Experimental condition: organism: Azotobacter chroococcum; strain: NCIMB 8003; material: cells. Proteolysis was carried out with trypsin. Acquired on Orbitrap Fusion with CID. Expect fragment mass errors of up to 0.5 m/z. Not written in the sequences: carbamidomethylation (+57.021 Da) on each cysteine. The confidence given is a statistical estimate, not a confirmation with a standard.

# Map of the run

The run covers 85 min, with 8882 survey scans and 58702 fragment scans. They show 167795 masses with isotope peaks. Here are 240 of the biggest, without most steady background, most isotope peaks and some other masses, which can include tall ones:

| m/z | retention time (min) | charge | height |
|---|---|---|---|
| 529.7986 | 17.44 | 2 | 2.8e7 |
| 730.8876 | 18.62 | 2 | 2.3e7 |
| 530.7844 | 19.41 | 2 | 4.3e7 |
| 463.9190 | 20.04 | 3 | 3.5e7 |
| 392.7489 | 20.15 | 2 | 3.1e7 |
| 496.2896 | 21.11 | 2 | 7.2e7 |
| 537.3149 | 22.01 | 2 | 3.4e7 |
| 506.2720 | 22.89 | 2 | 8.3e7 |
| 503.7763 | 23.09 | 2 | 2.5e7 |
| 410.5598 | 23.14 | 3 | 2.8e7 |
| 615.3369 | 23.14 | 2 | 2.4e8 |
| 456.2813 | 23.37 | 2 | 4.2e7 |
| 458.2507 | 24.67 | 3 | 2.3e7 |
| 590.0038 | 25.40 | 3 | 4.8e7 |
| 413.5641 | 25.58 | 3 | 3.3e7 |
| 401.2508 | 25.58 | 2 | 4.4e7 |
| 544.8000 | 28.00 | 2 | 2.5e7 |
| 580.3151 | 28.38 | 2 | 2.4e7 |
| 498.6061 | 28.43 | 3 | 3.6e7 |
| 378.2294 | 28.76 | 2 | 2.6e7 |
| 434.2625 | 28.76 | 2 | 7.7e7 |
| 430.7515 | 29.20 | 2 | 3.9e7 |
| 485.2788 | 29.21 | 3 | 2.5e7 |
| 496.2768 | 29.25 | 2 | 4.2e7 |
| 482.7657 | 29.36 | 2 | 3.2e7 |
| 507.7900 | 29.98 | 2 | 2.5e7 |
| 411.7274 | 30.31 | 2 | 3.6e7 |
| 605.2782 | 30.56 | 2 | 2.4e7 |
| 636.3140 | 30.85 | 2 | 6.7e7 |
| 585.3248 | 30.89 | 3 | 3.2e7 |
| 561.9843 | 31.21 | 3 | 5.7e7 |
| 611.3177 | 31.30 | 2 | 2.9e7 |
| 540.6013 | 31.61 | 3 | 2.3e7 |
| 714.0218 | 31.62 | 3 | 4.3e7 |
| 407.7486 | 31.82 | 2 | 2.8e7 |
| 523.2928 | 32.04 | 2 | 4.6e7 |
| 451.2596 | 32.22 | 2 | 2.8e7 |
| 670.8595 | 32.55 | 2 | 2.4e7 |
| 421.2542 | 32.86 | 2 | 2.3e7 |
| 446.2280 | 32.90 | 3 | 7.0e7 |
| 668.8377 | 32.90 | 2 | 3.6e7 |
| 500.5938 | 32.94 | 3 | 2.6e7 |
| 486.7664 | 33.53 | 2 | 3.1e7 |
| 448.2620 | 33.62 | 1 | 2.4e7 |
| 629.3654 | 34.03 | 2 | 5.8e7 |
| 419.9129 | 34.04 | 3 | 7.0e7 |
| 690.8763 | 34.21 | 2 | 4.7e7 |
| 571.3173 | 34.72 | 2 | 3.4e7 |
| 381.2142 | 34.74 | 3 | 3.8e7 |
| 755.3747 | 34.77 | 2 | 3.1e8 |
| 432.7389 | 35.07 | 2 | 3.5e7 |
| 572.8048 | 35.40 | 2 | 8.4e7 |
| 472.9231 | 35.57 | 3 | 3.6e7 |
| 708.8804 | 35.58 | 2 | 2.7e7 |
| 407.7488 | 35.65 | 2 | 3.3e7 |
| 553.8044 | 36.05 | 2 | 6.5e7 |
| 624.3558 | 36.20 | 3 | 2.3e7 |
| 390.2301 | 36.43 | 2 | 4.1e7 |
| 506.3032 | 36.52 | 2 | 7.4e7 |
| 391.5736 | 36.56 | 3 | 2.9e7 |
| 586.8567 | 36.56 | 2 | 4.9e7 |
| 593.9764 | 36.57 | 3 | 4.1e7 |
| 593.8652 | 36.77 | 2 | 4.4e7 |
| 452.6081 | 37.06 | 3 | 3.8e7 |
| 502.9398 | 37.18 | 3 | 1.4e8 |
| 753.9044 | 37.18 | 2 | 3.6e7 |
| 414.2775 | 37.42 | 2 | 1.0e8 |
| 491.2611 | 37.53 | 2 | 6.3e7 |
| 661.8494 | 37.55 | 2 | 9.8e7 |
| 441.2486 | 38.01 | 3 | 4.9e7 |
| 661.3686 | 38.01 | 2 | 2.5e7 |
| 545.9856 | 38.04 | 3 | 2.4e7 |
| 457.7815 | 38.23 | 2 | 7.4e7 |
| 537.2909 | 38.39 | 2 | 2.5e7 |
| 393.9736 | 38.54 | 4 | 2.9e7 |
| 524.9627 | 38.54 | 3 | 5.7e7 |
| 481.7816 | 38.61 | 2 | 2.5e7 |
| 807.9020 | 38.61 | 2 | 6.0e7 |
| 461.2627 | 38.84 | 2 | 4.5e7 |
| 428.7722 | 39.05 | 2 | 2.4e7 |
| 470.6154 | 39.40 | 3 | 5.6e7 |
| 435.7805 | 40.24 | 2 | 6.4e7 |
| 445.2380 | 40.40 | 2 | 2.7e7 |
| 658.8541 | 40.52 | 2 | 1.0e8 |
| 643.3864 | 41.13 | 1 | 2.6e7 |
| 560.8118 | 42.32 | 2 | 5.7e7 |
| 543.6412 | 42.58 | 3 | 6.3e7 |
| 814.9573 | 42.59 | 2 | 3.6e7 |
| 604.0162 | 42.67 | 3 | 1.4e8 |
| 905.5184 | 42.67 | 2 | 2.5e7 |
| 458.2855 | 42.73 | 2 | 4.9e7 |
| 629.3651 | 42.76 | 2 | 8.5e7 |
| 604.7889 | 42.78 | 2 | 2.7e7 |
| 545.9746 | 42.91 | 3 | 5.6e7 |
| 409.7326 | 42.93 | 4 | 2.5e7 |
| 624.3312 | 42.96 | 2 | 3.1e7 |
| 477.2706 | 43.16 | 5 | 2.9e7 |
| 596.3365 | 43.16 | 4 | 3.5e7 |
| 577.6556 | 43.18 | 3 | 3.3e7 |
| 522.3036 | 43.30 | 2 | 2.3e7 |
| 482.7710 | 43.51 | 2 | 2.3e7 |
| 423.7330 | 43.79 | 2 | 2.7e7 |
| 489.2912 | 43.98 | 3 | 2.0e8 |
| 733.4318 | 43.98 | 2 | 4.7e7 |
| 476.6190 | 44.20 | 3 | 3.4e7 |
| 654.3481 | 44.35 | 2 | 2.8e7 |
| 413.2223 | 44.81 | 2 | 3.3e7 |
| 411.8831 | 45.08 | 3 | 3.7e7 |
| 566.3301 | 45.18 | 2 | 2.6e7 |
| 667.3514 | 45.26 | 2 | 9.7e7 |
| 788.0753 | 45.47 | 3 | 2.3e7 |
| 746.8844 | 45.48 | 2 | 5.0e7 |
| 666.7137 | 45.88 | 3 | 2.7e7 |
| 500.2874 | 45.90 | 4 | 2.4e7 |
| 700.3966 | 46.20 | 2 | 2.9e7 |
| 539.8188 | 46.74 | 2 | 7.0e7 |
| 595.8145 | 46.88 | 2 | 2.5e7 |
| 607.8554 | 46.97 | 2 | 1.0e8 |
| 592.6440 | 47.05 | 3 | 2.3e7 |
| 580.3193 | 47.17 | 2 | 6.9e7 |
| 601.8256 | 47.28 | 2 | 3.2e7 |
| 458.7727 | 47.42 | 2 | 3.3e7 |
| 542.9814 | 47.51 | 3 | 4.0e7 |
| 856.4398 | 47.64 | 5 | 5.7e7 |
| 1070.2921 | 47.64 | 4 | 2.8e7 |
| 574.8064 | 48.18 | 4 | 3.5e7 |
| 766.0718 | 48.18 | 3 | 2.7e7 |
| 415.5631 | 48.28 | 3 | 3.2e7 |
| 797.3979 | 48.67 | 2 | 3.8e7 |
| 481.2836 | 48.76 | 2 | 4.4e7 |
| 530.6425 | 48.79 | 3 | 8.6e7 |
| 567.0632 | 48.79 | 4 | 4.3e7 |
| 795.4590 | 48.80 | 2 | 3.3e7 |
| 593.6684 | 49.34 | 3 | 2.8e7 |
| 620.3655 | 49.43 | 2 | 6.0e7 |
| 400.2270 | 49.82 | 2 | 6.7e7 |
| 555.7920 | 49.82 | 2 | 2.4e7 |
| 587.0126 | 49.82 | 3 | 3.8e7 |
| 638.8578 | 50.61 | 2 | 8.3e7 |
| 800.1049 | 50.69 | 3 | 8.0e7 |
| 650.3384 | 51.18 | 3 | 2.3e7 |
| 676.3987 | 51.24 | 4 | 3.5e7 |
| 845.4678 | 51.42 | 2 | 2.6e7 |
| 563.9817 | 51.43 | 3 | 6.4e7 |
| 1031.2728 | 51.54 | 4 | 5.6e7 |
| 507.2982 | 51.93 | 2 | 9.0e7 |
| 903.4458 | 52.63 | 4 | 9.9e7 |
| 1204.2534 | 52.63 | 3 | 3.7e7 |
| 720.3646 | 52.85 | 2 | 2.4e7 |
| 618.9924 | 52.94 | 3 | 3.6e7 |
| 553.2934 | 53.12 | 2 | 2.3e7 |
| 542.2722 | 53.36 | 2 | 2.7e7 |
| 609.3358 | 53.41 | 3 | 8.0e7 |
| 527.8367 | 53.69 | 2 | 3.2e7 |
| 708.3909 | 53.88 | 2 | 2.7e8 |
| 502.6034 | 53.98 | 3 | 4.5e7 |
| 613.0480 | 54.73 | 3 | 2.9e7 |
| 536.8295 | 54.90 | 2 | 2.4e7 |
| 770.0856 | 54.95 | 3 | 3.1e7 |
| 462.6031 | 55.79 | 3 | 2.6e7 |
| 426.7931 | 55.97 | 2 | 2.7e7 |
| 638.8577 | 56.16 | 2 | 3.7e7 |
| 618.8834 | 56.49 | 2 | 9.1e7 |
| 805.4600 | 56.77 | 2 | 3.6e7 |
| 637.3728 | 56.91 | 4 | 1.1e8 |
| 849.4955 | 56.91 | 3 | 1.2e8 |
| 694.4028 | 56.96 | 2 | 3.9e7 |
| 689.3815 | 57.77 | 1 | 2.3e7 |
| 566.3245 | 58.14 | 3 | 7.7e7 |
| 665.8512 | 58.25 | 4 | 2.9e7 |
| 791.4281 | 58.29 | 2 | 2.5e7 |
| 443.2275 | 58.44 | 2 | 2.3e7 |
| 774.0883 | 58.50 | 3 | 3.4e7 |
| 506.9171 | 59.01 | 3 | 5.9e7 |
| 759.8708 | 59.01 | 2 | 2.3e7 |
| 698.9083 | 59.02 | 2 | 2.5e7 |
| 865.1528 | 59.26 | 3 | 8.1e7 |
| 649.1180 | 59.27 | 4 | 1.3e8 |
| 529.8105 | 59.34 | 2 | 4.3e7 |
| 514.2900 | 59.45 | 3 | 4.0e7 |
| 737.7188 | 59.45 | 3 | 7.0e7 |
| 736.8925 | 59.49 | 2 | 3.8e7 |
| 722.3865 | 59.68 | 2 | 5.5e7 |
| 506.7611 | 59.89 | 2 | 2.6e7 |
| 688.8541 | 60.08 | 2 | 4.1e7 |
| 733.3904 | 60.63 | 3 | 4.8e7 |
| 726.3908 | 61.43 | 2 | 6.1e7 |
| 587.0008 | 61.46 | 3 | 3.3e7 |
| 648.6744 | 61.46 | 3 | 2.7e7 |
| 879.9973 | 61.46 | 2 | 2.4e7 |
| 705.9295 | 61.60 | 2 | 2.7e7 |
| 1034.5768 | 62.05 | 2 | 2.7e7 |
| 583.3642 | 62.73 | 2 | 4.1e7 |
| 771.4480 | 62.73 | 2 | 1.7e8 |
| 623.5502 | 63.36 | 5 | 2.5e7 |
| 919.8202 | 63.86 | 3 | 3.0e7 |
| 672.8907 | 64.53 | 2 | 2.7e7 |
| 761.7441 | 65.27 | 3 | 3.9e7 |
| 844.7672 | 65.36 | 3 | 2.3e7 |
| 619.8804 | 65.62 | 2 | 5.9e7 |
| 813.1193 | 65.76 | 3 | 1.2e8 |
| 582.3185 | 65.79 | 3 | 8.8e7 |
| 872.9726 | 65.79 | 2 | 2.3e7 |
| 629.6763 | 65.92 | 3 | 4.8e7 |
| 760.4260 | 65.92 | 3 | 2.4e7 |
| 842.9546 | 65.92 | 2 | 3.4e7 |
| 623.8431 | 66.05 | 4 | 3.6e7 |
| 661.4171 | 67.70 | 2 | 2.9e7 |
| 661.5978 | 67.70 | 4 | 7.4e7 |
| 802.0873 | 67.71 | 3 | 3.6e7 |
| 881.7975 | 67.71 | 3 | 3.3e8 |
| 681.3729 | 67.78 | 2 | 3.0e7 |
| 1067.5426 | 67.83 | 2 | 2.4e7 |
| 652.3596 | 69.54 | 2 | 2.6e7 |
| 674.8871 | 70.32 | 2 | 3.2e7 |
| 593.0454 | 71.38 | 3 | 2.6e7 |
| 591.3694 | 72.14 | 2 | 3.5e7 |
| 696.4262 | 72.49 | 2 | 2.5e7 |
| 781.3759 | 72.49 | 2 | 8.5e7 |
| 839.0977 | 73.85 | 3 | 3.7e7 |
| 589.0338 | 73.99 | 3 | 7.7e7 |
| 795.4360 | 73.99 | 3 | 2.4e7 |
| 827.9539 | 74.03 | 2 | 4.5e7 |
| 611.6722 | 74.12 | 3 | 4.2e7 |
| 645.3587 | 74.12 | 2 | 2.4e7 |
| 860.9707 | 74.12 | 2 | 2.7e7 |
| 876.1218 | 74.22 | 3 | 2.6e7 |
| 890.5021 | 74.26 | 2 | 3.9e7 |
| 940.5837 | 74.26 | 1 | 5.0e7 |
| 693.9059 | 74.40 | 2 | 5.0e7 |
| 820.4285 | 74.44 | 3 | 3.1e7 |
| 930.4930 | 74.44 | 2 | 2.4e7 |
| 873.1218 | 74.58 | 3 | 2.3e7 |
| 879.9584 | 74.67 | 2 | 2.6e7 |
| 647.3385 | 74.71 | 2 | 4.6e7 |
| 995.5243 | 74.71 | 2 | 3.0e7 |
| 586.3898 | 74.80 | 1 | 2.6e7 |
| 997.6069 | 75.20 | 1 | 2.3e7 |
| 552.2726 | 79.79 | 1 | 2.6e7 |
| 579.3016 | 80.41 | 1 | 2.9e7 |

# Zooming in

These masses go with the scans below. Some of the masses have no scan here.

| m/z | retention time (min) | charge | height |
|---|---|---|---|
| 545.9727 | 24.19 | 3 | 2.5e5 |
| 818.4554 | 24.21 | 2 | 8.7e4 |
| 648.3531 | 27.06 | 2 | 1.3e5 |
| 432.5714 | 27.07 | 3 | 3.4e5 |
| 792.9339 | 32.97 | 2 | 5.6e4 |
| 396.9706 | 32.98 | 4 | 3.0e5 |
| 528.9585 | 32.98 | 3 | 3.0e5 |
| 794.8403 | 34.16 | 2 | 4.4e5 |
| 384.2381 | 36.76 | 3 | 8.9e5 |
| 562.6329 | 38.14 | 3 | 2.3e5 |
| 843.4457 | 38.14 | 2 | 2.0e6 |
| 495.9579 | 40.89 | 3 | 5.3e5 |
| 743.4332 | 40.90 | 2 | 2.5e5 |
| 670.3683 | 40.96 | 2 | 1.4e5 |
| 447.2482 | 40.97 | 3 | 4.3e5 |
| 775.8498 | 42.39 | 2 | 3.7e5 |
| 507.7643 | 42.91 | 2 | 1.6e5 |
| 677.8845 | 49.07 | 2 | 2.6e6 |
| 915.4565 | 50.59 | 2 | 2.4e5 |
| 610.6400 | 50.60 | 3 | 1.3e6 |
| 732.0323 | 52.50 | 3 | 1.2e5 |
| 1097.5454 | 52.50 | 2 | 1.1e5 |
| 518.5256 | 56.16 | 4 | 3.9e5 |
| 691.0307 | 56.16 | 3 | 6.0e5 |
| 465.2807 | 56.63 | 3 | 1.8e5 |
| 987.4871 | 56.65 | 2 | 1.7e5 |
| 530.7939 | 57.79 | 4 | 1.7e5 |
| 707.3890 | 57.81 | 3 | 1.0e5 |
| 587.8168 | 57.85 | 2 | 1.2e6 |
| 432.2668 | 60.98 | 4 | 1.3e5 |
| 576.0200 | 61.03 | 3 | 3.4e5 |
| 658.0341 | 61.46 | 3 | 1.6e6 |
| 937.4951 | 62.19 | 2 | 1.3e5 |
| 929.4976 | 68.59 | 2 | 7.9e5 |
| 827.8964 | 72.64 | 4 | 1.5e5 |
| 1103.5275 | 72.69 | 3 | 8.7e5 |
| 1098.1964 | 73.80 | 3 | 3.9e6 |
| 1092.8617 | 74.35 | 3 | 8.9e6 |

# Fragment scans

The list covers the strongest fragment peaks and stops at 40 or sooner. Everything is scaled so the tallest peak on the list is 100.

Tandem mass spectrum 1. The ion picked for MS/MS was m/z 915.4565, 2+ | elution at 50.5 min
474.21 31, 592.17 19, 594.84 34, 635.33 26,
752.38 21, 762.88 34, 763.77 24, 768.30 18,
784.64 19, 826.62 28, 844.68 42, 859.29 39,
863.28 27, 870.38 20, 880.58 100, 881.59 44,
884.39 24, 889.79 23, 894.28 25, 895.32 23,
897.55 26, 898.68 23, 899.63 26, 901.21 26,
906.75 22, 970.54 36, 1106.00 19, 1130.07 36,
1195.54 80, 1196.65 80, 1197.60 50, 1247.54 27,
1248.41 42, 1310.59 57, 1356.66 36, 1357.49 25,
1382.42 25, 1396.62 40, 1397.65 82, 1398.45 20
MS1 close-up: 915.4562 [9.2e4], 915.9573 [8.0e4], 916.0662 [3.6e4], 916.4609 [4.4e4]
Putative peptide: AAYKSNPQAFYDALDR, probability 99%
Ion assignments:
474.21,y4
635.33,b6
752.38,y6
762.88,y13^2
844.68,y14^2
899.63,y7
906.75,precursor-18^2
970.54,y8
1195.54,y10
1356.66,b12
1357.49,b12 isotope
1396.62,y12

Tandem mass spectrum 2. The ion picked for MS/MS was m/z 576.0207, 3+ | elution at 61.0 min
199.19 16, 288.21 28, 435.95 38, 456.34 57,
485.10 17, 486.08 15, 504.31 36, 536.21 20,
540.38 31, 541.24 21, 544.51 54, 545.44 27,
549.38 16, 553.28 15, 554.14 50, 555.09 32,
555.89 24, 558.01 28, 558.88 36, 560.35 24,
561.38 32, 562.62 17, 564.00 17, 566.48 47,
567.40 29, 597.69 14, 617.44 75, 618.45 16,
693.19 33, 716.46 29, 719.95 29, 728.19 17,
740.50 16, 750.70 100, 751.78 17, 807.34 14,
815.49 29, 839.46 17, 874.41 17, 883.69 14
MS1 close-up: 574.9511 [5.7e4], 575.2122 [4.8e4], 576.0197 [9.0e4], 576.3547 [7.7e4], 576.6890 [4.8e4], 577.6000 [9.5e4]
Putative peptide: IIDKRGIDVVLSELR, probability 99%
Ion assignments:
199.19,a2
288.21,y2
456.34,b8^2
504.31,y4
617.44,y5
618.45,y5 isotope
693.19,y12^2
716.46,y6
719.95,b13^2
750.70,y13^2
807.34,y14^2
815.49,y7

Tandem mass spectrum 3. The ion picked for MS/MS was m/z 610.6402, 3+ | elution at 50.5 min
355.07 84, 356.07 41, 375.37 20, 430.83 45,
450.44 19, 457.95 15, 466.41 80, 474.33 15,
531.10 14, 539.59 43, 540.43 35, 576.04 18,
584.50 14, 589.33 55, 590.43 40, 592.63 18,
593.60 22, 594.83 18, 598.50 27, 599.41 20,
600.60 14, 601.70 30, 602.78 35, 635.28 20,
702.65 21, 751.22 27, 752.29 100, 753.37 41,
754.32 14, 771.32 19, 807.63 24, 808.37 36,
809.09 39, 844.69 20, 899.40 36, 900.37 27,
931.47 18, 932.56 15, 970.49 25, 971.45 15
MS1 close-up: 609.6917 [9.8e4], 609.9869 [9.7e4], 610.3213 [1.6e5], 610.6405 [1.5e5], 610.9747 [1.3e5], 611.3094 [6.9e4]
The same neutral mass as scan 1, at another charge and at about the same time. Shared peaks include scan 1's b6, y4, y6, y7, y8 and y14^2.
Putative peptide: AAYKSNPQAFYDALDR, probability 99%
Ion assignments:
430.83,b8^2
450.44,y7^2
466.41,b9^2
474.33,y4
539.59,b10^2
589.33,y5
598.50,y10^2
635.28,b6
752.29,y6
753.37,y6 isotope
771.32,b14^2
844.69,y14^2
899.40,y7
931.47,b9
970.49,y8
971.45,y8 isotope

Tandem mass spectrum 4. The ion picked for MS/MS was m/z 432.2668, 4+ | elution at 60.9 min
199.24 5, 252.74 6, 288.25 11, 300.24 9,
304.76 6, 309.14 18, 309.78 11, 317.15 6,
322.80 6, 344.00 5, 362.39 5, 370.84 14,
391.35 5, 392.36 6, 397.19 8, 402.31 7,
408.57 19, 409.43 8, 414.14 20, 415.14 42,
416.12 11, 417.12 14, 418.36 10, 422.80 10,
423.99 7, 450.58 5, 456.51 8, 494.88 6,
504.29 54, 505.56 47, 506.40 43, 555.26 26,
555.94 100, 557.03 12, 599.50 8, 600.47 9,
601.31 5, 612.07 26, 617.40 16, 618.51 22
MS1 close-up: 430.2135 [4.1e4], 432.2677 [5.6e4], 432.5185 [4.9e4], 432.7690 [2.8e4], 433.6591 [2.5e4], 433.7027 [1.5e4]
The same neutral mass as scan 2, in a different charge state and at about the same time. The peaks in common include that scan's b8^2, y2, y4 and y5.
Putative peptide: IIDKRGIDVVLSELR, probability 90%
Ion assignments:
199.24,a2
252.74,y4^2
288.25,y2
370.84,b10^3
408.57,y7^2 or b11^3
417.12,y3
456.51,b8^2
504.29,y4
505.56,b9^2
555.26,b10^2
612.07,b11^2
617.40,y5

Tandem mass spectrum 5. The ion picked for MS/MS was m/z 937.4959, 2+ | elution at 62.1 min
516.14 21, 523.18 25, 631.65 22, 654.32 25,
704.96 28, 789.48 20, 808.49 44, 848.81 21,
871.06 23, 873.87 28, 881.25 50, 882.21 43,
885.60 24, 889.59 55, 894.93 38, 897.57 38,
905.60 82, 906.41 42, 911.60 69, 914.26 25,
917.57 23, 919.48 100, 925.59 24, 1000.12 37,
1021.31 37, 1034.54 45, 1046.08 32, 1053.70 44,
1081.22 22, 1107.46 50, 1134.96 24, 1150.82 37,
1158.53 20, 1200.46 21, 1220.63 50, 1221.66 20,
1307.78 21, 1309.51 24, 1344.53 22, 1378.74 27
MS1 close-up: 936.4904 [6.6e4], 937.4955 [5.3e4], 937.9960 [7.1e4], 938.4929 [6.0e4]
Putative peptide: LPEGVSALSDEQLM(+15.99)QLK, probability 90%
Ion assignments:
654.32,b7
881.25,y16^2
905.60,y7
906.41,y7 isotope
1107.46,y9
1220.63,y10
1221.66,y10 isotope
1378.74,y12

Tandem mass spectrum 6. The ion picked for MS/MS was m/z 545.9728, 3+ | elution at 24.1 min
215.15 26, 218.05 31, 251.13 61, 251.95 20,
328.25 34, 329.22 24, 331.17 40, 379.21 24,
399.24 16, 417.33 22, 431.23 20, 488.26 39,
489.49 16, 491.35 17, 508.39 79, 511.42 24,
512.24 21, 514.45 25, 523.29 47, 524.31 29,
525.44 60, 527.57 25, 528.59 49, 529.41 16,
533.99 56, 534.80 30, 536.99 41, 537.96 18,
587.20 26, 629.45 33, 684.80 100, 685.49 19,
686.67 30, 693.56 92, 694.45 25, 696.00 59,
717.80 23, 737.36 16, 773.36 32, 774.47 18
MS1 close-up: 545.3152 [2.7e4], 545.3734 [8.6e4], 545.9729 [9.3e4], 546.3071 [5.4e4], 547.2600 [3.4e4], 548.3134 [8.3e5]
Putative peptide: LHQLENKGEVAGNVK, probability 99%
Ion assignments:
251.13,b2
379.21,b3
399.24,y4-18
417.33,y4
488.26,y5
508.39,y10^2 or y14^3
525.44,b9^2
587.20,y6
629.45,y12^2
693.56,y13^2
696.00,b13^2
773.36,y8
774.47,y8 isotope

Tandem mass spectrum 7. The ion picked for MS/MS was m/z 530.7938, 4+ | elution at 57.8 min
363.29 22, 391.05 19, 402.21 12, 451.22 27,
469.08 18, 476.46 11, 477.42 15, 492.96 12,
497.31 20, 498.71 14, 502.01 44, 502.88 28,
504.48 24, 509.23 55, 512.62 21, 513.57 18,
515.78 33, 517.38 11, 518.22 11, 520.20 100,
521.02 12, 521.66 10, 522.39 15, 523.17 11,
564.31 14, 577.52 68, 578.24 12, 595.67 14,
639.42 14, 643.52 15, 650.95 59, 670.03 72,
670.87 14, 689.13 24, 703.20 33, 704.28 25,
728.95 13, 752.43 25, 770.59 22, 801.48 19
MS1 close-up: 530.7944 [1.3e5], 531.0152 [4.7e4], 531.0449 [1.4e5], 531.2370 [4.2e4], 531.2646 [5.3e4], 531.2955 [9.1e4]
Putative peptide: LGGYLLVDEAHSVGVLGAHGR, probability 90%
Ion assignments:
497.31,y5
502.01,y15^3
577.52,y17^3
650.95,y19^3
670.03,y20^3
703.20,y14^2
752.43,y15^2

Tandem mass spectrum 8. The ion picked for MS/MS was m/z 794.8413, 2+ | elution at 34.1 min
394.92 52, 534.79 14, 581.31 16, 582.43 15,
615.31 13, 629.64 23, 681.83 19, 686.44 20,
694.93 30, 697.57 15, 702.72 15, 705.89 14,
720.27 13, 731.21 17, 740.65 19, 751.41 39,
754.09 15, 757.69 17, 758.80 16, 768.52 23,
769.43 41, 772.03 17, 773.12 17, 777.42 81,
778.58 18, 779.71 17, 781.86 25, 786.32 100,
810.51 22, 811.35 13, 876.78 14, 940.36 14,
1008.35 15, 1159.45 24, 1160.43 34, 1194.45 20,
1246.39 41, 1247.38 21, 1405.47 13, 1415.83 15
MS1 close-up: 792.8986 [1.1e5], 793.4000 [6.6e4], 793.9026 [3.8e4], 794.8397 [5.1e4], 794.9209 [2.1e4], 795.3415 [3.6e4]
Putative peptide: SPGTSGYENDADGYR, probability 99%
Ion assignments:
394.92,y3
581.31,y5
702.72,y13^2
751.41,y14^2
810.51,y7
811.35,y7 isotope
1008.35,b10
1159.45,y10
1194.45,b12
1246.39,y11
1247.38,y11 isotope

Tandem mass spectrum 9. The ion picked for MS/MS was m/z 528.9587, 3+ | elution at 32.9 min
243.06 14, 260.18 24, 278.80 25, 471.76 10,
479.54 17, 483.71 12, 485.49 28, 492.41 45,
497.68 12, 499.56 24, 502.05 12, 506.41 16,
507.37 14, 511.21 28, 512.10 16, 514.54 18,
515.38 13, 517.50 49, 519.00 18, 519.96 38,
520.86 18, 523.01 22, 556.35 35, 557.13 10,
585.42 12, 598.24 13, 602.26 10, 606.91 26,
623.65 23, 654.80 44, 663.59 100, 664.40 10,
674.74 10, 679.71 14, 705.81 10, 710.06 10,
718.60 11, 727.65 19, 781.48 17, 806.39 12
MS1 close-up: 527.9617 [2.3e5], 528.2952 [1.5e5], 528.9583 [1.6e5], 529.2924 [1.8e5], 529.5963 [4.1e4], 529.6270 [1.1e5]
Putative peptide: MQLNDLRSAPGARR, probability 99%
Ion assignments:
243.06,b2-17
260.18,b2
278.80,y5^2
485.49,y13^3
492.41,y9^2
506.41,b9-18^2
523.01,precursor-18^3
556.35,y5
602.26,b5
606.91,y11^2
663.59,y12^2
705.81,b13^2
727.65,y13^2

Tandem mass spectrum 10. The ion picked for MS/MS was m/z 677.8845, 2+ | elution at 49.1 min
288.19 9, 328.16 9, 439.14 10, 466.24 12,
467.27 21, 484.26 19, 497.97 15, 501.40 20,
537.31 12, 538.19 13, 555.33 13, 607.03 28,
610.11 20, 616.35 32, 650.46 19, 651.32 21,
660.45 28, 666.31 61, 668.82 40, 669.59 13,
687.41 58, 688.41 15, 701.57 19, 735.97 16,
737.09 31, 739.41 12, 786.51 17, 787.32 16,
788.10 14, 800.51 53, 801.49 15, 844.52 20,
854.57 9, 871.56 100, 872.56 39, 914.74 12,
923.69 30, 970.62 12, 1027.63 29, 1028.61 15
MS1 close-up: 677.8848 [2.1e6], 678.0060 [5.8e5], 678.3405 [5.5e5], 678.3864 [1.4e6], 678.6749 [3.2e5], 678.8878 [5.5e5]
Putative peptide: AAGQGVALADNVIR, probability 99%
Ion assignments:
288.19,y2
328.16,b4
466.24,b6-18
467.27,b6-17
484.26,b6
501.40,y4
537.31,b7-18
555.33,b7
607.03,y12^2
616.35,y5
650.46,b8-18
651.32,b8-17
668.82,precursor-18^2
687.41,y6
688.41,y6 isotope
739.41,b9
800.51,y7
801.49,y7 isotope
854.57,b10
871.56,y8
872.56,y8 isotope
970.62,y9
1027.63,y10
1028.61,y10 isotope

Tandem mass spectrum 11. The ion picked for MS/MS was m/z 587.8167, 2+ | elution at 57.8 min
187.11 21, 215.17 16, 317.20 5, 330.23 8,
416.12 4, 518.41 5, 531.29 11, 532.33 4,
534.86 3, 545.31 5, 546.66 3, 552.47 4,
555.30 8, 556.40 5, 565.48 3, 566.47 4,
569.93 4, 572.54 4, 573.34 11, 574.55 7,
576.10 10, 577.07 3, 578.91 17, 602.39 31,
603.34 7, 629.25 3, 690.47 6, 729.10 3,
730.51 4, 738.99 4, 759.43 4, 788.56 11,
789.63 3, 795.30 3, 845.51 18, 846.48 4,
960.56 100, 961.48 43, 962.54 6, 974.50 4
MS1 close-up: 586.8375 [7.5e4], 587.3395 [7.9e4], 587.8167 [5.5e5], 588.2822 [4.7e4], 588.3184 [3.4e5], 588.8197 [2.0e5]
Putative peptide: TIDGWADVVAK, probability 99%
Ion assignments:
187.11,a2
215.17,b2
317.20,y3
330.23,b3
531.29,y5
532.33,y5 isotope
545.31,a5
555.30,b5-18
573.34,b5
578.91,precursor-18^2
602.39,y6
603.34,y6 isotope
759.43,b7
788.56,y7
789.63,y7 isotope
845.51,y8
846.48,y8 isotope
960.56,y9
961.48,y9 isotope

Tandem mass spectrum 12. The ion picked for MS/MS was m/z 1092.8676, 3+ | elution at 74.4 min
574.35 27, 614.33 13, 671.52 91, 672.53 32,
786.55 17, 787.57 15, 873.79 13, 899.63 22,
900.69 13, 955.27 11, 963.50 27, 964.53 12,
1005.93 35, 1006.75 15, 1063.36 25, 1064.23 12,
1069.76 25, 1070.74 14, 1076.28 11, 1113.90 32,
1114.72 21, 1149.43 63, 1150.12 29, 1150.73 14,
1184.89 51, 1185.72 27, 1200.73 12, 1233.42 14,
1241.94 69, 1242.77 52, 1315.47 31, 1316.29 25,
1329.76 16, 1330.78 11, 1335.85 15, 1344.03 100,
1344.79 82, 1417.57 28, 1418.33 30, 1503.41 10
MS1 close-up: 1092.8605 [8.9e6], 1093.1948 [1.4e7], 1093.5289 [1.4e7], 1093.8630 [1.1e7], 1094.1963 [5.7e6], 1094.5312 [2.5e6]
Putative peptide: QGSGNFGFNAATDTYGDMIEMGILDPAKVTR, probability 99%
Ion assignments:
574.35,b6-17 or y5
671.52,y6
672.53,y6 isotope
786.55,y7
873.79,y16^2
899.63,y8
900.69,y8 isotope
955.27,y17^2
963.50,b10-17
964.53,b10-17 isotope
1005.93,y18^2
1063.36,y19^2
1069.76,y10
1070.74,y10 isotope
1113.90,y20^2
1149.43,y21^2
1184.89,y22^2
1200.73,y11
1241.94,y23^2
1315.47,y24^2
1329.76,y12
1330.78,y12 isotope
1344.03,y25^2
1417.57,y26^2

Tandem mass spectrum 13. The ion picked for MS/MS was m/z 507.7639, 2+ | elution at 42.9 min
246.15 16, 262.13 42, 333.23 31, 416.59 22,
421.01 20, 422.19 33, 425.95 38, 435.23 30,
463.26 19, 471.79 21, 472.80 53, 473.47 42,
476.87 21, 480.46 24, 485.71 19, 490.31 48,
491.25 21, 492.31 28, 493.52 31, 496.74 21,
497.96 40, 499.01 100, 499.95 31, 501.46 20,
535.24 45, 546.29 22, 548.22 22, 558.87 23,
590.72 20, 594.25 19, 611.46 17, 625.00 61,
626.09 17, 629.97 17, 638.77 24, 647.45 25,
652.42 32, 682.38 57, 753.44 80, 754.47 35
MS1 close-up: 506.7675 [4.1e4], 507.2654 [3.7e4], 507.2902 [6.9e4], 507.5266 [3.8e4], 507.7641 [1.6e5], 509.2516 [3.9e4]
Putative peptide: FNAFIM(+15.99)QK, probability 65%
Ion assignments:
262.13,b2
333.23,b3
422.19,y3
463.26,b4-17
499.01,precursor-18^2
535.24,y4
682.38,y5
753.44,y6
754.47,y6 isotope

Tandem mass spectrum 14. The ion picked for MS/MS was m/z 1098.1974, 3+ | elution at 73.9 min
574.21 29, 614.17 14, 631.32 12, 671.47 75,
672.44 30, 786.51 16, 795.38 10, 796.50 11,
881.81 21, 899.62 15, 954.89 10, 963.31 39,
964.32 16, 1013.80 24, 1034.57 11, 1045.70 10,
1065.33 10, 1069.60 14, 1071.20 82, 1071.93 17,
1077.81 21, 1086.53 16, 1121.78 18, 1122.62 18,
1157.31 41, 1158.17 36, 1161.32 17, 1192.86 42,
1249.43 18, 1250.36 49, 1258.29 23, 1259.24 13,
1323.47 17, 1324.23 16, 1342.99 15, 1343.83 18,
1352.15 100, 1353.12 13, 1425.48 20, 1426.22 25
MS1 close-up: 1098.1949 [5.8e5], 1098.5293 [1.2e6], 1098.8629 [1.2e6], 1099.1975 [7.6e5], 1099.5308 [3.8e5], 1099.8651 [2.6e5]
Compared with scan 12, the neutral mass is about 15.99 Da heavier. Recurring here: scan 12's y6, y7, y8 and y10. Shifted by that mass, divided by the ion's charge: scan 12's y16^2 to 881.81, y17^2 to 963.31, y18^2 to 1013.80, y19^2 to 1071.20, y20^2 to 1121.78.
Putative peptide: QGSGNFGFNAATDTYGDM(+15.99)IEMGILDPAKVTR, probability 60% / QGSGNFGFNAATDTYGDMIEM(+15.99)GILDPAKVTR, probability 40%
Ion assignments, taking the likeliest candidate:
574.21,y5 or b6-17
631.32,b7-17
671.47,y6
672.44,y6 isotope
786.51,y7
881.81,y16^2
899.62,y8
963.31,y17^2
1013.80,y18^2
1069.60,y10
1071.20,y19^2
1121.78,y20^2
1157.31,y21^2
1192.86,y22^2
1249.43,b13-18 or y23^2
1323.47,y24^2
1425.48,y26^2

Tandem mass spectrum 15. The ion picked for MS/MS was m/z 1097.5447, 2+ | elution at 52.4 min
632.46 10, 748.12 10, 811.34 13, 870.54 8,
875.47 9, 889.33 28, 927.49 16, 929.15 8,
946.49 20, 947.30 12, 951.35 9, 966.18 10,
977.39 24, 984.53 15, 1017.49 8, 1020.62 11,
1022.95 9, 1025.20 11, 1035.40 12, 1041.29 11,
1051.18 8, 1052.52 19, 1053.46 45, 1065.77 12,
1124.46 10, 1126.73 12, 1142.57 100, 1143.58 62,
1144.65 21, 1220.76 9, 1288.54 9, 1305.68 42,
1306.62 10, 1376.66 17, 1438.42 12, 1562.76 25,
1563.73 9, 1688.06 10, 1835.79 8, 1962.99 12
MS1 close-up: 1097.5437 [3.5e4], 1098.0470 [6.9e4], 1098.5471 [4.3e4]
Putative peptide: IQVAGYGEAYPVAENASNQGR, probability 99%
Ion assignments:
632.46,b6 or y6
875.47,y8
889.33,b9
927.49,y18^2
946.49,y9
947.30,y9 isotope
1041.29,y20^2
1052.52,b10
1142.57,y11
1143.58,y11 isotope
1288.54,y12-17
1305.68,y12
1306.62,y12 isotope
1376.66,y13
1562.76,y15 or b15
1835.79,y18-18
1962.99,b19

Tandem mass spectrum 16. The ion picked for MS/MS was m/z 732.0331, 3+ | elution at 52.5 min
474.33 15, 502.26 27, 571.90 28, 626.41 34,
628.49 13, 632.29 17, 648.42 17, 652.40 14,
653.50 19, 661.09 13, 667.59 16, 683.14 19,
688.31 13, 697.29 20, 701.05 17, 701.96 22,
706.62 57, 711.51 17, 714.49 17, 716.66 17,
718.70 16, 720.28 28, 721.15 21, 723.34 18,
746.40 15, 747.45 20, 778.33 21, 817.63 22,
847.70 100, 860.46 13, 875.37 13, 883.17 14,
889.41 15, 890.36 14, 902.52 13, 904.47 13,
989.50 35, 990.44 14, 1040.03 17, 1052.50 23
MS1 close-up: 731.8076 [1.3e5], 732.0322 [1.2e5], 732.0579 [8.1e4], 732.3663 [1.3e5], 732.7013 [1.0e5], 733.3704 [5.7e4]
The same neutral mass as scan 15, in a different charge state and at about the same time. The peaks in common include that scan's b9, b10 and y8.
Putative peptide: IQVAGYGEAYPVAENASNQGR, probability 90%
Ion assignments:
474.33,y4
571.90,y11^2
632.29,y6 or b6
653.50,y12^2
746.40,y7
817.63,b16^2
875.37,y8
889.41,b9
1052.50,b10

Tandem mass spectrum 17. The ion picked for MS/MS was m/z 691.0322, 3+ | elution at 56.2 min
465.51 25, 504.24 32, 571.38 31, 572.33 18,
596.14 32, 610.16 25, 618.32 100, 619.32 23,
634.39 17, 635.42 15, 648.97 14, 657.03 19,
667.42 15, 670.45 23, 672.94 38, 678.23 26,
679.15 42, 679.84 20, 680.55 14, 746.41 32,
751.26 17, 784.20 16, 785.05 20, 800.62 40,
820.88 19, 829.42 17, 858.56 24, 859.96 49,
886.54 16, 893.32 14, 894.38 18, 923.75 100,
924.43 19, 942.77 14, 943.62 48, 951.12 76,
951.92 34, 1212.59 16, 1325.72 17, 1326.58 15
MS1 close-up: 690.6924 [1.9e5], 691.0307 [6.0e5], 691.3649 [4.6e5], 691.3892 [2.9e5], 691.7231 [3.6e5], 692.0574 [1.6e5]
Putative peptide: AVDADIERAAEALKNANSGR, probability 90%
Ion assignments:
504.24,y5
571.38,b11^2
596.14,y17^3
618.32,y6
619.32,y6 isotope
634.39,y18^3
667.42,y19^3
670.45,y13-18^2
679.15,y13^2
746.41,y7
800.62,y15^2
893.32,y17^2
924.43,b9-17
951.12,y18^2
1212.59,b12
1325.72,b13
1326.58,b13 isotope

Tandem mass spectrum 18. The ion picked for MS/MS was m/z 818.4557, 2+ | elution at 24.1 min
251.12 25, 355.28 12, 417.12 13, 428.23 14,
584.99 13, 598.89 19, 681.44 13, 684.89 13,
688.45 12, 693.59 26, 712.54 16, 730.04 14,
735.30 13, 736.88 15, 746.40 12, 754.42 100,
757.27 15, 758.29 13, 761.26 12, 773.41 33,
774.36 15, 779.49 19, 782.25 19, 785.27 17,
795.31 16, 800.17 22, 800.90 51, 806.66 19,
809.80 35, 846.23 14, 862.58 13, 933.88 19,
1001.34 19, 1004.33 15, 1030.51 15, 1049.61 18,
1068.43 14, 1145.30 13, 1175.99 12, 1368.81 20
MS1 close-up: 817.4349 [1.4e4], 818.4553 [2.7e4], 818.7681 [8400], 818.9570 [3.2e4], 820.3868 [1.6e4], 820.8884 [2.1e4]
Same neutral mass as scan 6, in a different charge state and at about the same time. Shared peaks include that scan's b2, y4, y8 and y13^2.
Putative peptide: LHQLENKGEVAGNVK, probability 90%
Ion assignments:
251.12,b2
417.12,y4
693.59,y13^2
735.30,b6
773.41,y8
774.36,y8 isotope
809.80,precursor-18^2
1049.61,b9

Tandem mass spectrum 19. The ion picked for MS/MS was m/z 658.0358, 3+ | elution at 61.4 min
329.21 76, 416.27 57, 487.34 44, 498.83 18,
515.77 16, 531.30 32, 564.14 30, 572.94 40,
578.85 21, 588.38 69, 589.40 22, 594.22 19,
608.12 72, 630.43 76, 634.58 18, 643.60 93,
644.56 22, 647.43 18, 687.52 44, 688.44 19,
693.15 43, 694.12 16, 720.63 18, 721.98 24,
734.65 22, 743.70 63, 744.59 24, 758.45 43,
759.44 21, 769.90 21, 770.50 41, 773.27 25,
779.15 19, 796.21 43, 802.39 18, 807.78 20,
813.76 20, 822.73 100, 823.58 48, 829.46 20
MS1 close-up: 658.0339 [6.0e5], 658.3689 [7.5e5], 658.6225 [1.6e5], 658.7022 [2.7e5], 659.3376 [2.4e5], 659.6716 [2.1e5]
Putative peptide: QLAREFGVELAAVTASGPR, probability 99%
Ion assignments:
329.21,y3
416.27,y4
487.34,y5
515.77,b9^2
588.38,y6
589.40,y6 isotope
608.12,b11^2
634.58,b12-18^2
643.60,b12^2
687.52,y7
688.44,y7 isotope
693.15,b13^2
734.65,b14-18^2
743.70,b14^2
758.45,y8
759.44,y8 isotope
779.15,b15^2
802.39,b7
822.73,b16^2
829.46,y9

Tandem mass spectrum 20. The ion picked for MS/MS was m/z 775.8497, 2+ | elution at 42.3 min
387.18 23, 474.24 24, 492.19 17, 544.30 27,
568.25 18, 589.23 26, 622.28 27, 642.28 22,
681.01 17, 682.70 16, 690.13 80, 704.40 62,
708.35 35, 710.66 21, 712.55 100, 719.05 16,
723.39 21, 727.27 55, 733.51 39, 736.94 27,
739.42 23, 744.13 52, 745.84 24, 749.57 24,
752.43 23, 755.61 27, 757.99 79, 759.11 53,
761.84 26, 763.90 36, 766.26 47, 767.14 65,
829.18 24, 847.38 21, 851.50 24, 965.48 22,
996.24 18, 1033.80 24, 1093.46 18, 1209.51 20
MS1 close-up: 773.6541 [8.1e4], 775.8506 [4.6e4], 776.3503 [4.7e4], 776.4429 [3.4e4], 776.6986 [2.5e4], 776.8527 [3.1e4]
Putative peptide: ATLGDQNFDDSPDR, probability 99%
Ion assignments:
387.18,y3
474.24,y4
568.25,b6-18
589.23,y5
681.01,y12-18^2
690.13,y12^2
704.40,y6
767.14,precursor-18^2
847.38,b8
851.50,y7
965.48,y8
1093.46,y9

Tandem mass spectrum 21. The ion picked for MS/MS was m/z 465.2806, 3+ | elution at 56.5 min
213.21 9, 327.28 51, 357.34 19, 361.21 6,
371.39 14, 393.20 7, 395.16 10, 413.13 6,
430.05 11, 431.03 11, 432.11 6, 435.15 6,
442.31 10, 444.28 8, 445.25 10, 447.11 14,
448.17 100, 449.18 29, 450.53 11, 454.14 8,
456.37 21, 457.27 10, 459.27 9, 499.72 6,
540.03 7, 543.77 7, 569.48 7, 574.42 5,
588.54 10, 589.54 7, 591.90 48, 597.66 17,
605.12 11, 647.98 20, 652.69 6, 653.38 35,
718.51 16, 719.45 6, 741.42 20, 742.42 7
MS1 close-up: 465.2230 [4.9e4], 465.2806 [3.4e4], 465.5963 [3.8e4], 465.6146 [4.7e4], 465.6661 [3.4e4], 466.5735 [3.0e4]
Putative peptide: VTEKLGIPYVFK, probability 90%
Ion assignments:
327.28,y5^2
371.39,b7^2
393.20,y3
588.54,y10-18^2
597.66,y10^2
647.98,y11^2
653.38,y5
741.42,b7
742.42,b7 isotope

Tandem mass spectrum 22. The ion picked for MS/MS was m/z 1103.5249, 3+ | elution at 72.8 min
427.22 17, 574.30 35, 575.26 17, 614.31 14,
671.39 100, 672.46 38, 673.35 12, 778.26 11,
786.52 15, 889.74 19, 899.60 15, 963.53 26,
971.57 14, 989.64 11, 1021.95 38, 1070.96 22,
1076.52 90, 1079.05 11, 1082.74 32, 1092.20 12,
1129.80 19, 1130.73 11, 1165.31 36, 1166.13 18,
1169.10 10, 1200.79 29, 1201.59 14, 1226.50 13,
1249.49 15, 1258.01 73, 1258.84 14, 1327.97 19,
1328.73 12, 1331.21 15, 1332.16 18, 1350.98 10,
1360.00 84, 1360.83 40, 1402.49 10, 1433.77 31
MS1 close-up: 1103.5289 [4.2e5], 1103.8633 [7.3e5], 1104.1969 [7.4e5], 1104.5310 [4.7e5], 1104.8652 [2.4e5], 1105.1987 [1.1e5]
Against scan 12, this peptide measures about 31.97 Da heavier. Shared peaks include scan 12's y6, y7 and y8. Shifted by that mass, divided by the ion's charge: that scan's y16^2 to 889.74, y18^2 to 1021.95, y19^2 to 1079.05, y20^2 to 1129.80, y21^2 to 1165.31.
Putative peptide: QGSGNFGFNAATDTYGDM(+15.99)IEM(+15.99)GILDPAKVTR, probability 90%
Ion assignments:
427.22,b5-17
574.30,y5
575.26,y5 isotope
671.39,y6
672.46,y6 isotope
778.26,b8-17
786.52,y7
889.74,y16^2
899.60,y8
963.53,b10-17
1021.95,y18^2
1079.05,y19^2
1129.80,y20^2
1165.31,y21^2
1200.79,y22^2
1249.49,b13-18
1258.01,y23^2
1331.21,y24^2
1360.00,y25^2

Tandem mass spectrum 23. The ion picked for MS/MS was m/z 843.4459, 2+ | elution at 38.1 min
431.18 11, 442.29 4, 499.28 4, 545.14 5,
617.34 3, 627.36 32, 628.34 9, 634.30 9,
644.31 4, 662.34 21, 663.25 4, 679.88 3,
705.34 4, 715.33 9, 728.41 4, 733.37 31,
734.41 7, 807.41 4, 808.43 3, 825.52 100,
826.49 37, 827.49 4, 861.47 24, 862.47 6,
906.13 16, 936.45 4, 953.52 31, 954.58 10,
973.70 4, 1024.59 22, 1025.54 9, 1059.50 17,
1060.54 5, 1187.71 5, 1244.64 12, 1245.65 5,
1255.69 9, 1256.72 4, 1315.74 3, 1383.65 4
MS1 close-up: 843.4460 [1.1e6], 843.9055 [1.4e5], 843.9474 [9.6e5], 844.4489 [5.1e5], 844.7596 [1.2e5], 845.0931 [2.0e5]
Putative peptide: AVEAAGYAQPTPVQQR, probability 99%
Ion assignments:
431.18,y3
442.29,b5
499.28,b6
627.36,y5
628.34,y5 isotope
634.30,a7
644.31,b7-18
662.34,b7
663.25,b7 isotope
705.34,a8
715.33,b8-18
728.41,y6
733.37,b8
734.41,b8 isotope
807.41,y7-18
825.52,y7
826.49,y7 isotope
861.47,b9
862.47,b9 isotope
936.45,y8-17
953.52,y8
954.58,y8 isotope
1024.59,y9
1025.54,y9 isotope
1059.50,b11
1060.54,b11 isotope
1187.71,y10
1244.64,y11
1245.65,y11 isotope
1255.69,b13
1256.72,b13 isotope
1315.74,y12
1383.65,b14

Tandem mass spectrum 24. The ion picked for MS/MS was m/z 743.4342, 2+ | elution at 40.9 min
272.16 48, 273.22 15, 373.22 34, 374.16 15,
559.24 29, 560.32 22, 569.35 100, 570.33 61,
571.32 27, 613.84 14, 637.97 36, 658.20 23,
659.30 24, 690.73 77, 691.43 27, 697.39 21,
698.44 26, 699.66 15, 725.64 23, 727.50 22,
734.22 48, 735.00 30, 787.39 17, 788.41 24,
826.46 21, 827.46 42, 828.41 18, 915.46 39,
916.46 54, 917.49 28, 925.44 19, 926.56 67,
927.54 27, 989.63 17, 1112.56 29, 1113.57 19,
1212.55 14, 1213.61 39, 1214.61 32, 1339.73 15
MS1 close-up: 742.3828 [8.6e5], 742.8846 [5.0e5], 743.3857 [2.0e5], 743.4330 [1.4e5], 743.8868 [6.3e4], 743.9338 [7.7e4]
Putative peptide: RSTLLGVAQENGIK, probability 90%
Ion assignments:
613.84,b12^2
727.50,b7
734.22,precursor-18^2
915.46,y9
926.56,b9
927.54,b9 isotope
1339.73,b13

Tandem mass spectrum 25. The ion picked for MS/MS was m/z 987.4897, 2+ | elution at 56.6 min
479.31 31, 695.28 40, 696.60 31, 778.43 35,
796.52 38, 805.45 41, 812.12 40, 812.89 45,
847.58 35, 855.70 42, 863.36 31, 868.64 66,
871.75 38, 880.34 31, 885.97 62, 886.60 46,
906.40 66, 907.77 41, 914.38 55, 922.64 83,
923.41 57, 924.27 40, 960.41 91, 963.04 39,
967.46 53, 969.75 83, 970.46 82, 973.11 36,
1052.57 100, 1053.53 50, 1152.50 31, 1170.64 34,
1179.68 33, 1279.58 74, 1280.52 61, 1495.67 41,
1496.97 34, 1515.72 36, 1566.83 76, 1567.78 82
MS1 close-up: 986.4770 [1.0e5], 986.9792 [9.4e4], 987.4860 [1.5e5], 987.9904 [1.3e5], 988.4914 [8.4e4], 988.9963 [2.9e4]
Putative peptide: SGTLTYEAVKQTTDAGFGQ, probability 99%
Ion assignments:
479.31,y5
695.28,y7
796.52,y8
805.45,b8-18
1052.57,y10
1053.53,y10 isotope
1279.58,b12
1280.52,b12 isotope
1495.67,b14
1566.83,b15
1567.78,b15 isotope

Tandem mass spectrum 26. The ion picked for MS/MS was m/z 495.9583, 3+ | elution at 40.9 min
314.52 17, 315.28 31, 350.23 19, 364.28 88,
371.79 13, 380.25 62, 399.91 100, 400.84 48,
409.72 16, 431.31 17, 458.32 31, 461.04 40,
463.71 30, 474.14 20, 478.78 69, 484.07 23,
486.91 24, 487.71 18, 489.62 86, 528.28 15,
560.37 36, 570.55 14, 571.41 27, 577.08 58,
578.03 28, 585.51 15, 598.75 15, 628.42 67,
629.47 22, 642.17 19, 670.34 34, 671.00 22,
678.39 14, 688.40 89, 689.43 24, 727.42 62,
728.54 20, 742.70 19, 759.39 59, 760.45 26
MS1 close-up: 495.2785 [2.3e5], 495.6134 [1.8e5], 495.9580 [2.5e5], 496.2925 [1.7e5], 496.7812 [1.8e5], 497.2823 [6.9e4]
Putative peptide: RSTLLGVAQENGIK, probability 99%
Ion assignments:
364.28,b7^2
380.25,y7^2
399.91,b8^2
431.31,y4
458.32,b4 or y9^2
463.71,b9^2
528.28,b10^2
560.37,y5
571.41,b5 or y11^2
585.51,b11^2
628.42,b6
629.47,b6 isotope
688.40,y6
689.43,y6 isotope
727.42,b7
728.54,b7 isotope
759.39,y7
760.45,y7 isotope

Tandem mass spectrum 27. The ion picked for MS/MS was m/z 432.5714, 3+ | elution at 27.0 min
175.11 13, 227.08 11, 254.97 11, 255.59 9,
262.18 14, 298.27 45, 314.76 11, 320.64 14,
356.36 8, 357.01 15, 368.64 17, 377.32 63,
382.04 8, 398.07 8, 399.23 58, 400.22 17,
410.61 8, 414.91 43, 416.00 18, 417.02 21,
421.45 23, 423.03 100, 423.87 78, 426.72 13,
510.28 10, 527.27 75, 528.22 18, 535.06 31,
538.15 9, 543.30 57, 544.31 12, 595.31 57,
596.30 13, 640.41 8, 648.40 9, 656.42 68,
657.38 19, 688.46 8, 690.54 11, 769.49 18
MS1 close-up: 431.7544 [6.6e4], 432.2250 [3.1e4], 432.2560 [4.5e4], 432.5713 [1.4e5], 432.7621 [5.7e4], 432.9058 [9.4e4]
Putative peptide: ARAEDLLQHSR, probability 99%
Ion assignments:
175.11,y1
262.18,y2
320.64,y5^2
377.32,y6^2
399.23,y3
400.22,y3 isotope
510.28,y4-17
527.27,y4
528.22,y4 isotope
535.06,y9^2
543.30,b5
544.31,b5 isotope
640.41,y5
656.42,b6
657.38,b6 isotope
769.49,b7

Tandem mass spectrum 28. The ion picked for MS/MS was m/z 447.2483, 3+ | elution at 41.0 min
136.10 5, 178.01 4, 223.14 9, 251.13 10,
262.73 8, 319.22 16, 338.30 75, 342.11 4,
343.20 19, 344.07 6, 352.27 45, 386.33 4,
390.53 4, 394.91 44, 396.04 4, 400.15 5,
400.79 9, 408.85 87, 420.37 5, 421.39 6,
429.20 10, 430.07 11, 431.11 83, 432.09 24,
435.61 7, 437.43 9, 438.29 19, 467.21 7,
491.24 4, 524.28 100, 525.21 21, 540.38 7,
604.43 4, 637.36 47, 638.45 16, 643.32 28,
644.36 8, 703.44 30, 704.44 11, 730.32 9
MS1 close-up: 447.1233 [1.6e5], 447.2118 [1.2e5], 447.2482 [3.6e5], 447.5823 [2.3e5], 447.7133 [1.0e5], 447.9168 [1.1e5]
Putative peptide: GIRNVYLGEYR, probability 99%
Ion assignments:
136.10,imm Y
319.22,y5^2
338.30,y2
343.20,b6-18^2
352.27,b6^2
400.79,y6^2
408.85,b7^2
437.43,b8^2
467.21,y3
524.28,y4
525.21,y4 isotope
540.38,b5
637.36,y5
638.45,y5 isotope
703.44,b6
704.44,b6 isotope

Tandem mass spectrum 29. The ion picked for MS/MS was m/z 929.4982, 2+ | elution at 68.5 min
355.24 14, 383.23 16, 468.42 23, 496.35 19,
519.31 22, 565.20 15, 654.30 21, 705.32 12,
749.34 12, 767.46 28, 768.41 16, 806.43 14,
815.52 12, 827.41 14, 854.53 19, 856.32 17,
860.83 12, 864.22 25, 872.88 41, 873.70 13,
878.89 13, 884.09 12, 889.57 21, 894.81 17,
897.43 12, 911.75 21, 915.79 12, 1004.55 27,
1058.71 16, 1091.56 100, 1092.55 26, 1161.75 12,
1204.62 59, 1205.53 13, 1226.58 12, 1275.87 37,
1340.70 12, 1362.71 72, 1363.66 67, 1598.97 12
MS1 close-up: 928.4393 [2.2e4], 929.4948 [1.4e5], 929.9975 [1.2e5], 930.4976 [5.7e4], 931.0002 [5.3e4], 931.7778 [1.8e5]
Relative to scan 5, this peptide measures about 16.00 Da lighter. The peaks in common include scan 5's b7. Shifted by that mass, divided by the ion's charge: scan 5's y7 to 889.57, y9 to 1091.56, y10 to 1204.62, y12 to 1362.71, y16^2 to 872.88.
Putative peptide: LPEGVSALSDEQLMQLK, probability 99%
Ion assignments:
496.35,b5
519.31,y4
565.20,b6-18
654.30,b7
767.46,b8
768.41,b8 isotope
815.52,y15-18^2
854.53,b9
872.88,y16^2
889.57,y7
1004.55,y8
1091.56,y9
1092.55,y9 isotope
1204.62,y10
1205.53,y10 isotope
1226.58,b12
1275.87,y11
1362.71,y12
1363.66,y12 isotope

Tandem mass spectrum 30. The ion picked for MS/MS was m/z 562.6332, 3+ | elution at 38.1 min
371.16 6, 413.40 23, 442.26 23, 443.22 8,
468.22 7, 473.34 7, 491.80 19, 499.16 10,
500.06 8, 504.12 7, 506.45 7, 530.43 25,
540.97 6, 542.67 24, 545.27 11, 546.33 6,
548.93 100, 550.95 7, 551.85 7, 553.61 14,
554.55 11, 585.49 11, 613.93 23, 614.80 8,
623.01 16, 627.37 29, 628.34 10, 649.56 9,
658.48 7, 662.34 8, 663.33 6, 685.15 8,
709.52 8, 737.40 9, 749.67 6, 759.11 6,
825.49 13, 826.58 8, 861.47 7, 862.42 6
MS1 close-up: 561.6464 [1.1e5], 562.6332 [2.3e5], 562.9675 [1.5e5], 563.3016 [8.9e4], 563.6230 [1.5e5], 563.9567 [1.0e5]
Same neutral mass as scan 23, in a different charge state and at about the same time. Shared peaks include scan 23's b5, b6, b7, b9, y5 and y7.
Putative peptide: AVEAAGYAQPTPVQQR, probability 90%
Ion assignments:
371.16,b4
442.26,b5
443.22,b5 isotope
499.16,b6
530.43,b11^2 or y4
585.49,y10-18^2
613.93,y11-18^2
623.01,y11^2
627.37,y5
649.56,y12-18^2
658.48,y12^2
662.34,b7
825.49,y7
826.58,y7 isotope
861.47,b9

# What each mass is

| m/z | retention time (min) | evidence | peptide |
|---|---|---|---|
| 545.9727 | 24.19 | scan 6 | LHQLENKGEVAGNVK |
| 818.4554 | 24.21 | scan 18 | LHQLENKGEVAGNVK |
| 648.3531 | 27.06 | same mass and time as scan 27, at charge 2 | ARAEDLLQHSR |
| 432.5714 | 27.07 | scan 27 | ARAEDLLQHSR |
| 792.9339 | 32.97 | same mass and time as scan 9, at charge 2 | MQLNDLRSAPGARR |
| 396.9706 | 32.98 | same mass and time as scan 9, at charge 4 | MQLNDLRSAPGARR |
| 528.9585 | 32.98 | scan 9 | MQLNDLRSAPGARR |
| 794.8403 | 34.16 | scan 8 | SPGTSGYENDADGYR |
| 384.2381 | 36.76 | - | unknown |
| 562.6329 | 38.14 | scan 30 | AVEAAGYAQPTPVQQR |
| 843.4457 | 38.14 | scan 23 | AVEAAGYAQPTPVQQR |
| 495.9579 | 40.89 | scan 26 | RSTLLGVAQENGIK |
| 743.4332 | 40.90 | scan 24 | RSTLLGVAQENGIK |
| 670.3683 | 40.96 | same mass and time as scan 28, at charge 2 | GIRNVYLGEYR |
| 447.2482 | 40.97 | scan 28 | GIRNVYLGEYR |
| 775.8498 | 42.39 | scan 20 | ATLGDQNFDDSPDR |
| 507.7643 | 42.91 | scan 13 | FNAFIM(+15.99)QK (uncertain) |
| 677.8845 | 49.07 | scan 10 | AAGQGVALADNVIR |
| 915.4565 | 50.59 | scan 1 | AAYKSNPQAFYDALDR |
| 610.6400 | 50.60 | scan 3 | AAYKSNPQAFYDALDR |
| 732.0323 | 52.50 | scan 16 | IQVAGYGEAYPVAENASNQGR |
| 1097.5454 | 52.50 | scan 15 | IQVAGYGEAYPVAENASNQGR |
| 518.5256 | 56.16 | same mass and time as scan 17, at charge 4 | AVDADIERAAEALKNANSGR |
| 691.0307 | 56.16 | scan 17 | AVDADIERAAEALKNANSGR |
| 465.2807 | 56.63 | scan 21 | VTEKLGIPYVFK |
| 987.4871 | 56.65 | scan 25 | SGTLTYEAVKQTTDAGFGQ |
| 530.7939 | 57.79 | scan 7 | LGGYLLVDEAHSVGVLGAHGR |
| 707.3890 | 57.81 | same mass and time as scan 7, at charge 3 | LGGYLLVDEAHSVGVLGAHGR |
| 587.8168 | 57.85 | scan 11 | TIDGWADVVAK |
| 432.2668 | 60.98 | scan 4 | IIDKRGIDVVLSELR |
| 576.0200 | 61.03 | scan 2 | IIDKRGIDVVLSELR |
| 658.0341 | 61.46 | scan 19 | QLAREFGVELAAVTASGPR |
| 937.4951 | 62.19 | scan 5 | LPEGVSALSDEQLM(+15.99)QLK |
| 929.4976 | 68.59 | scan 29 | LPEGVSALSDEQLMQLK |
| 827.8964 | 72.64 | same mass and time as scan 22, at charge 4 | QGSGNFGFNAATDTYGDM(+15.99)IEM(+15.99)GILDPAKVTR |
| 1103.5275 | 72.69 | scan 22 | QGSGNFGFNAATDTYGDM(+15.99)IEM(+15.99)GILDPAKVTR |
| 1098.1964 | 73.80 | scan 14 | QGSGNFGFNAATDTYGDM(+15.99)IEMGILDPAKVTR (site uncertain) |
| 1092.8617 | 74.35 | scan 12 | QGSGNFGFNAATDTYGDMIEMGILDPAKVTR |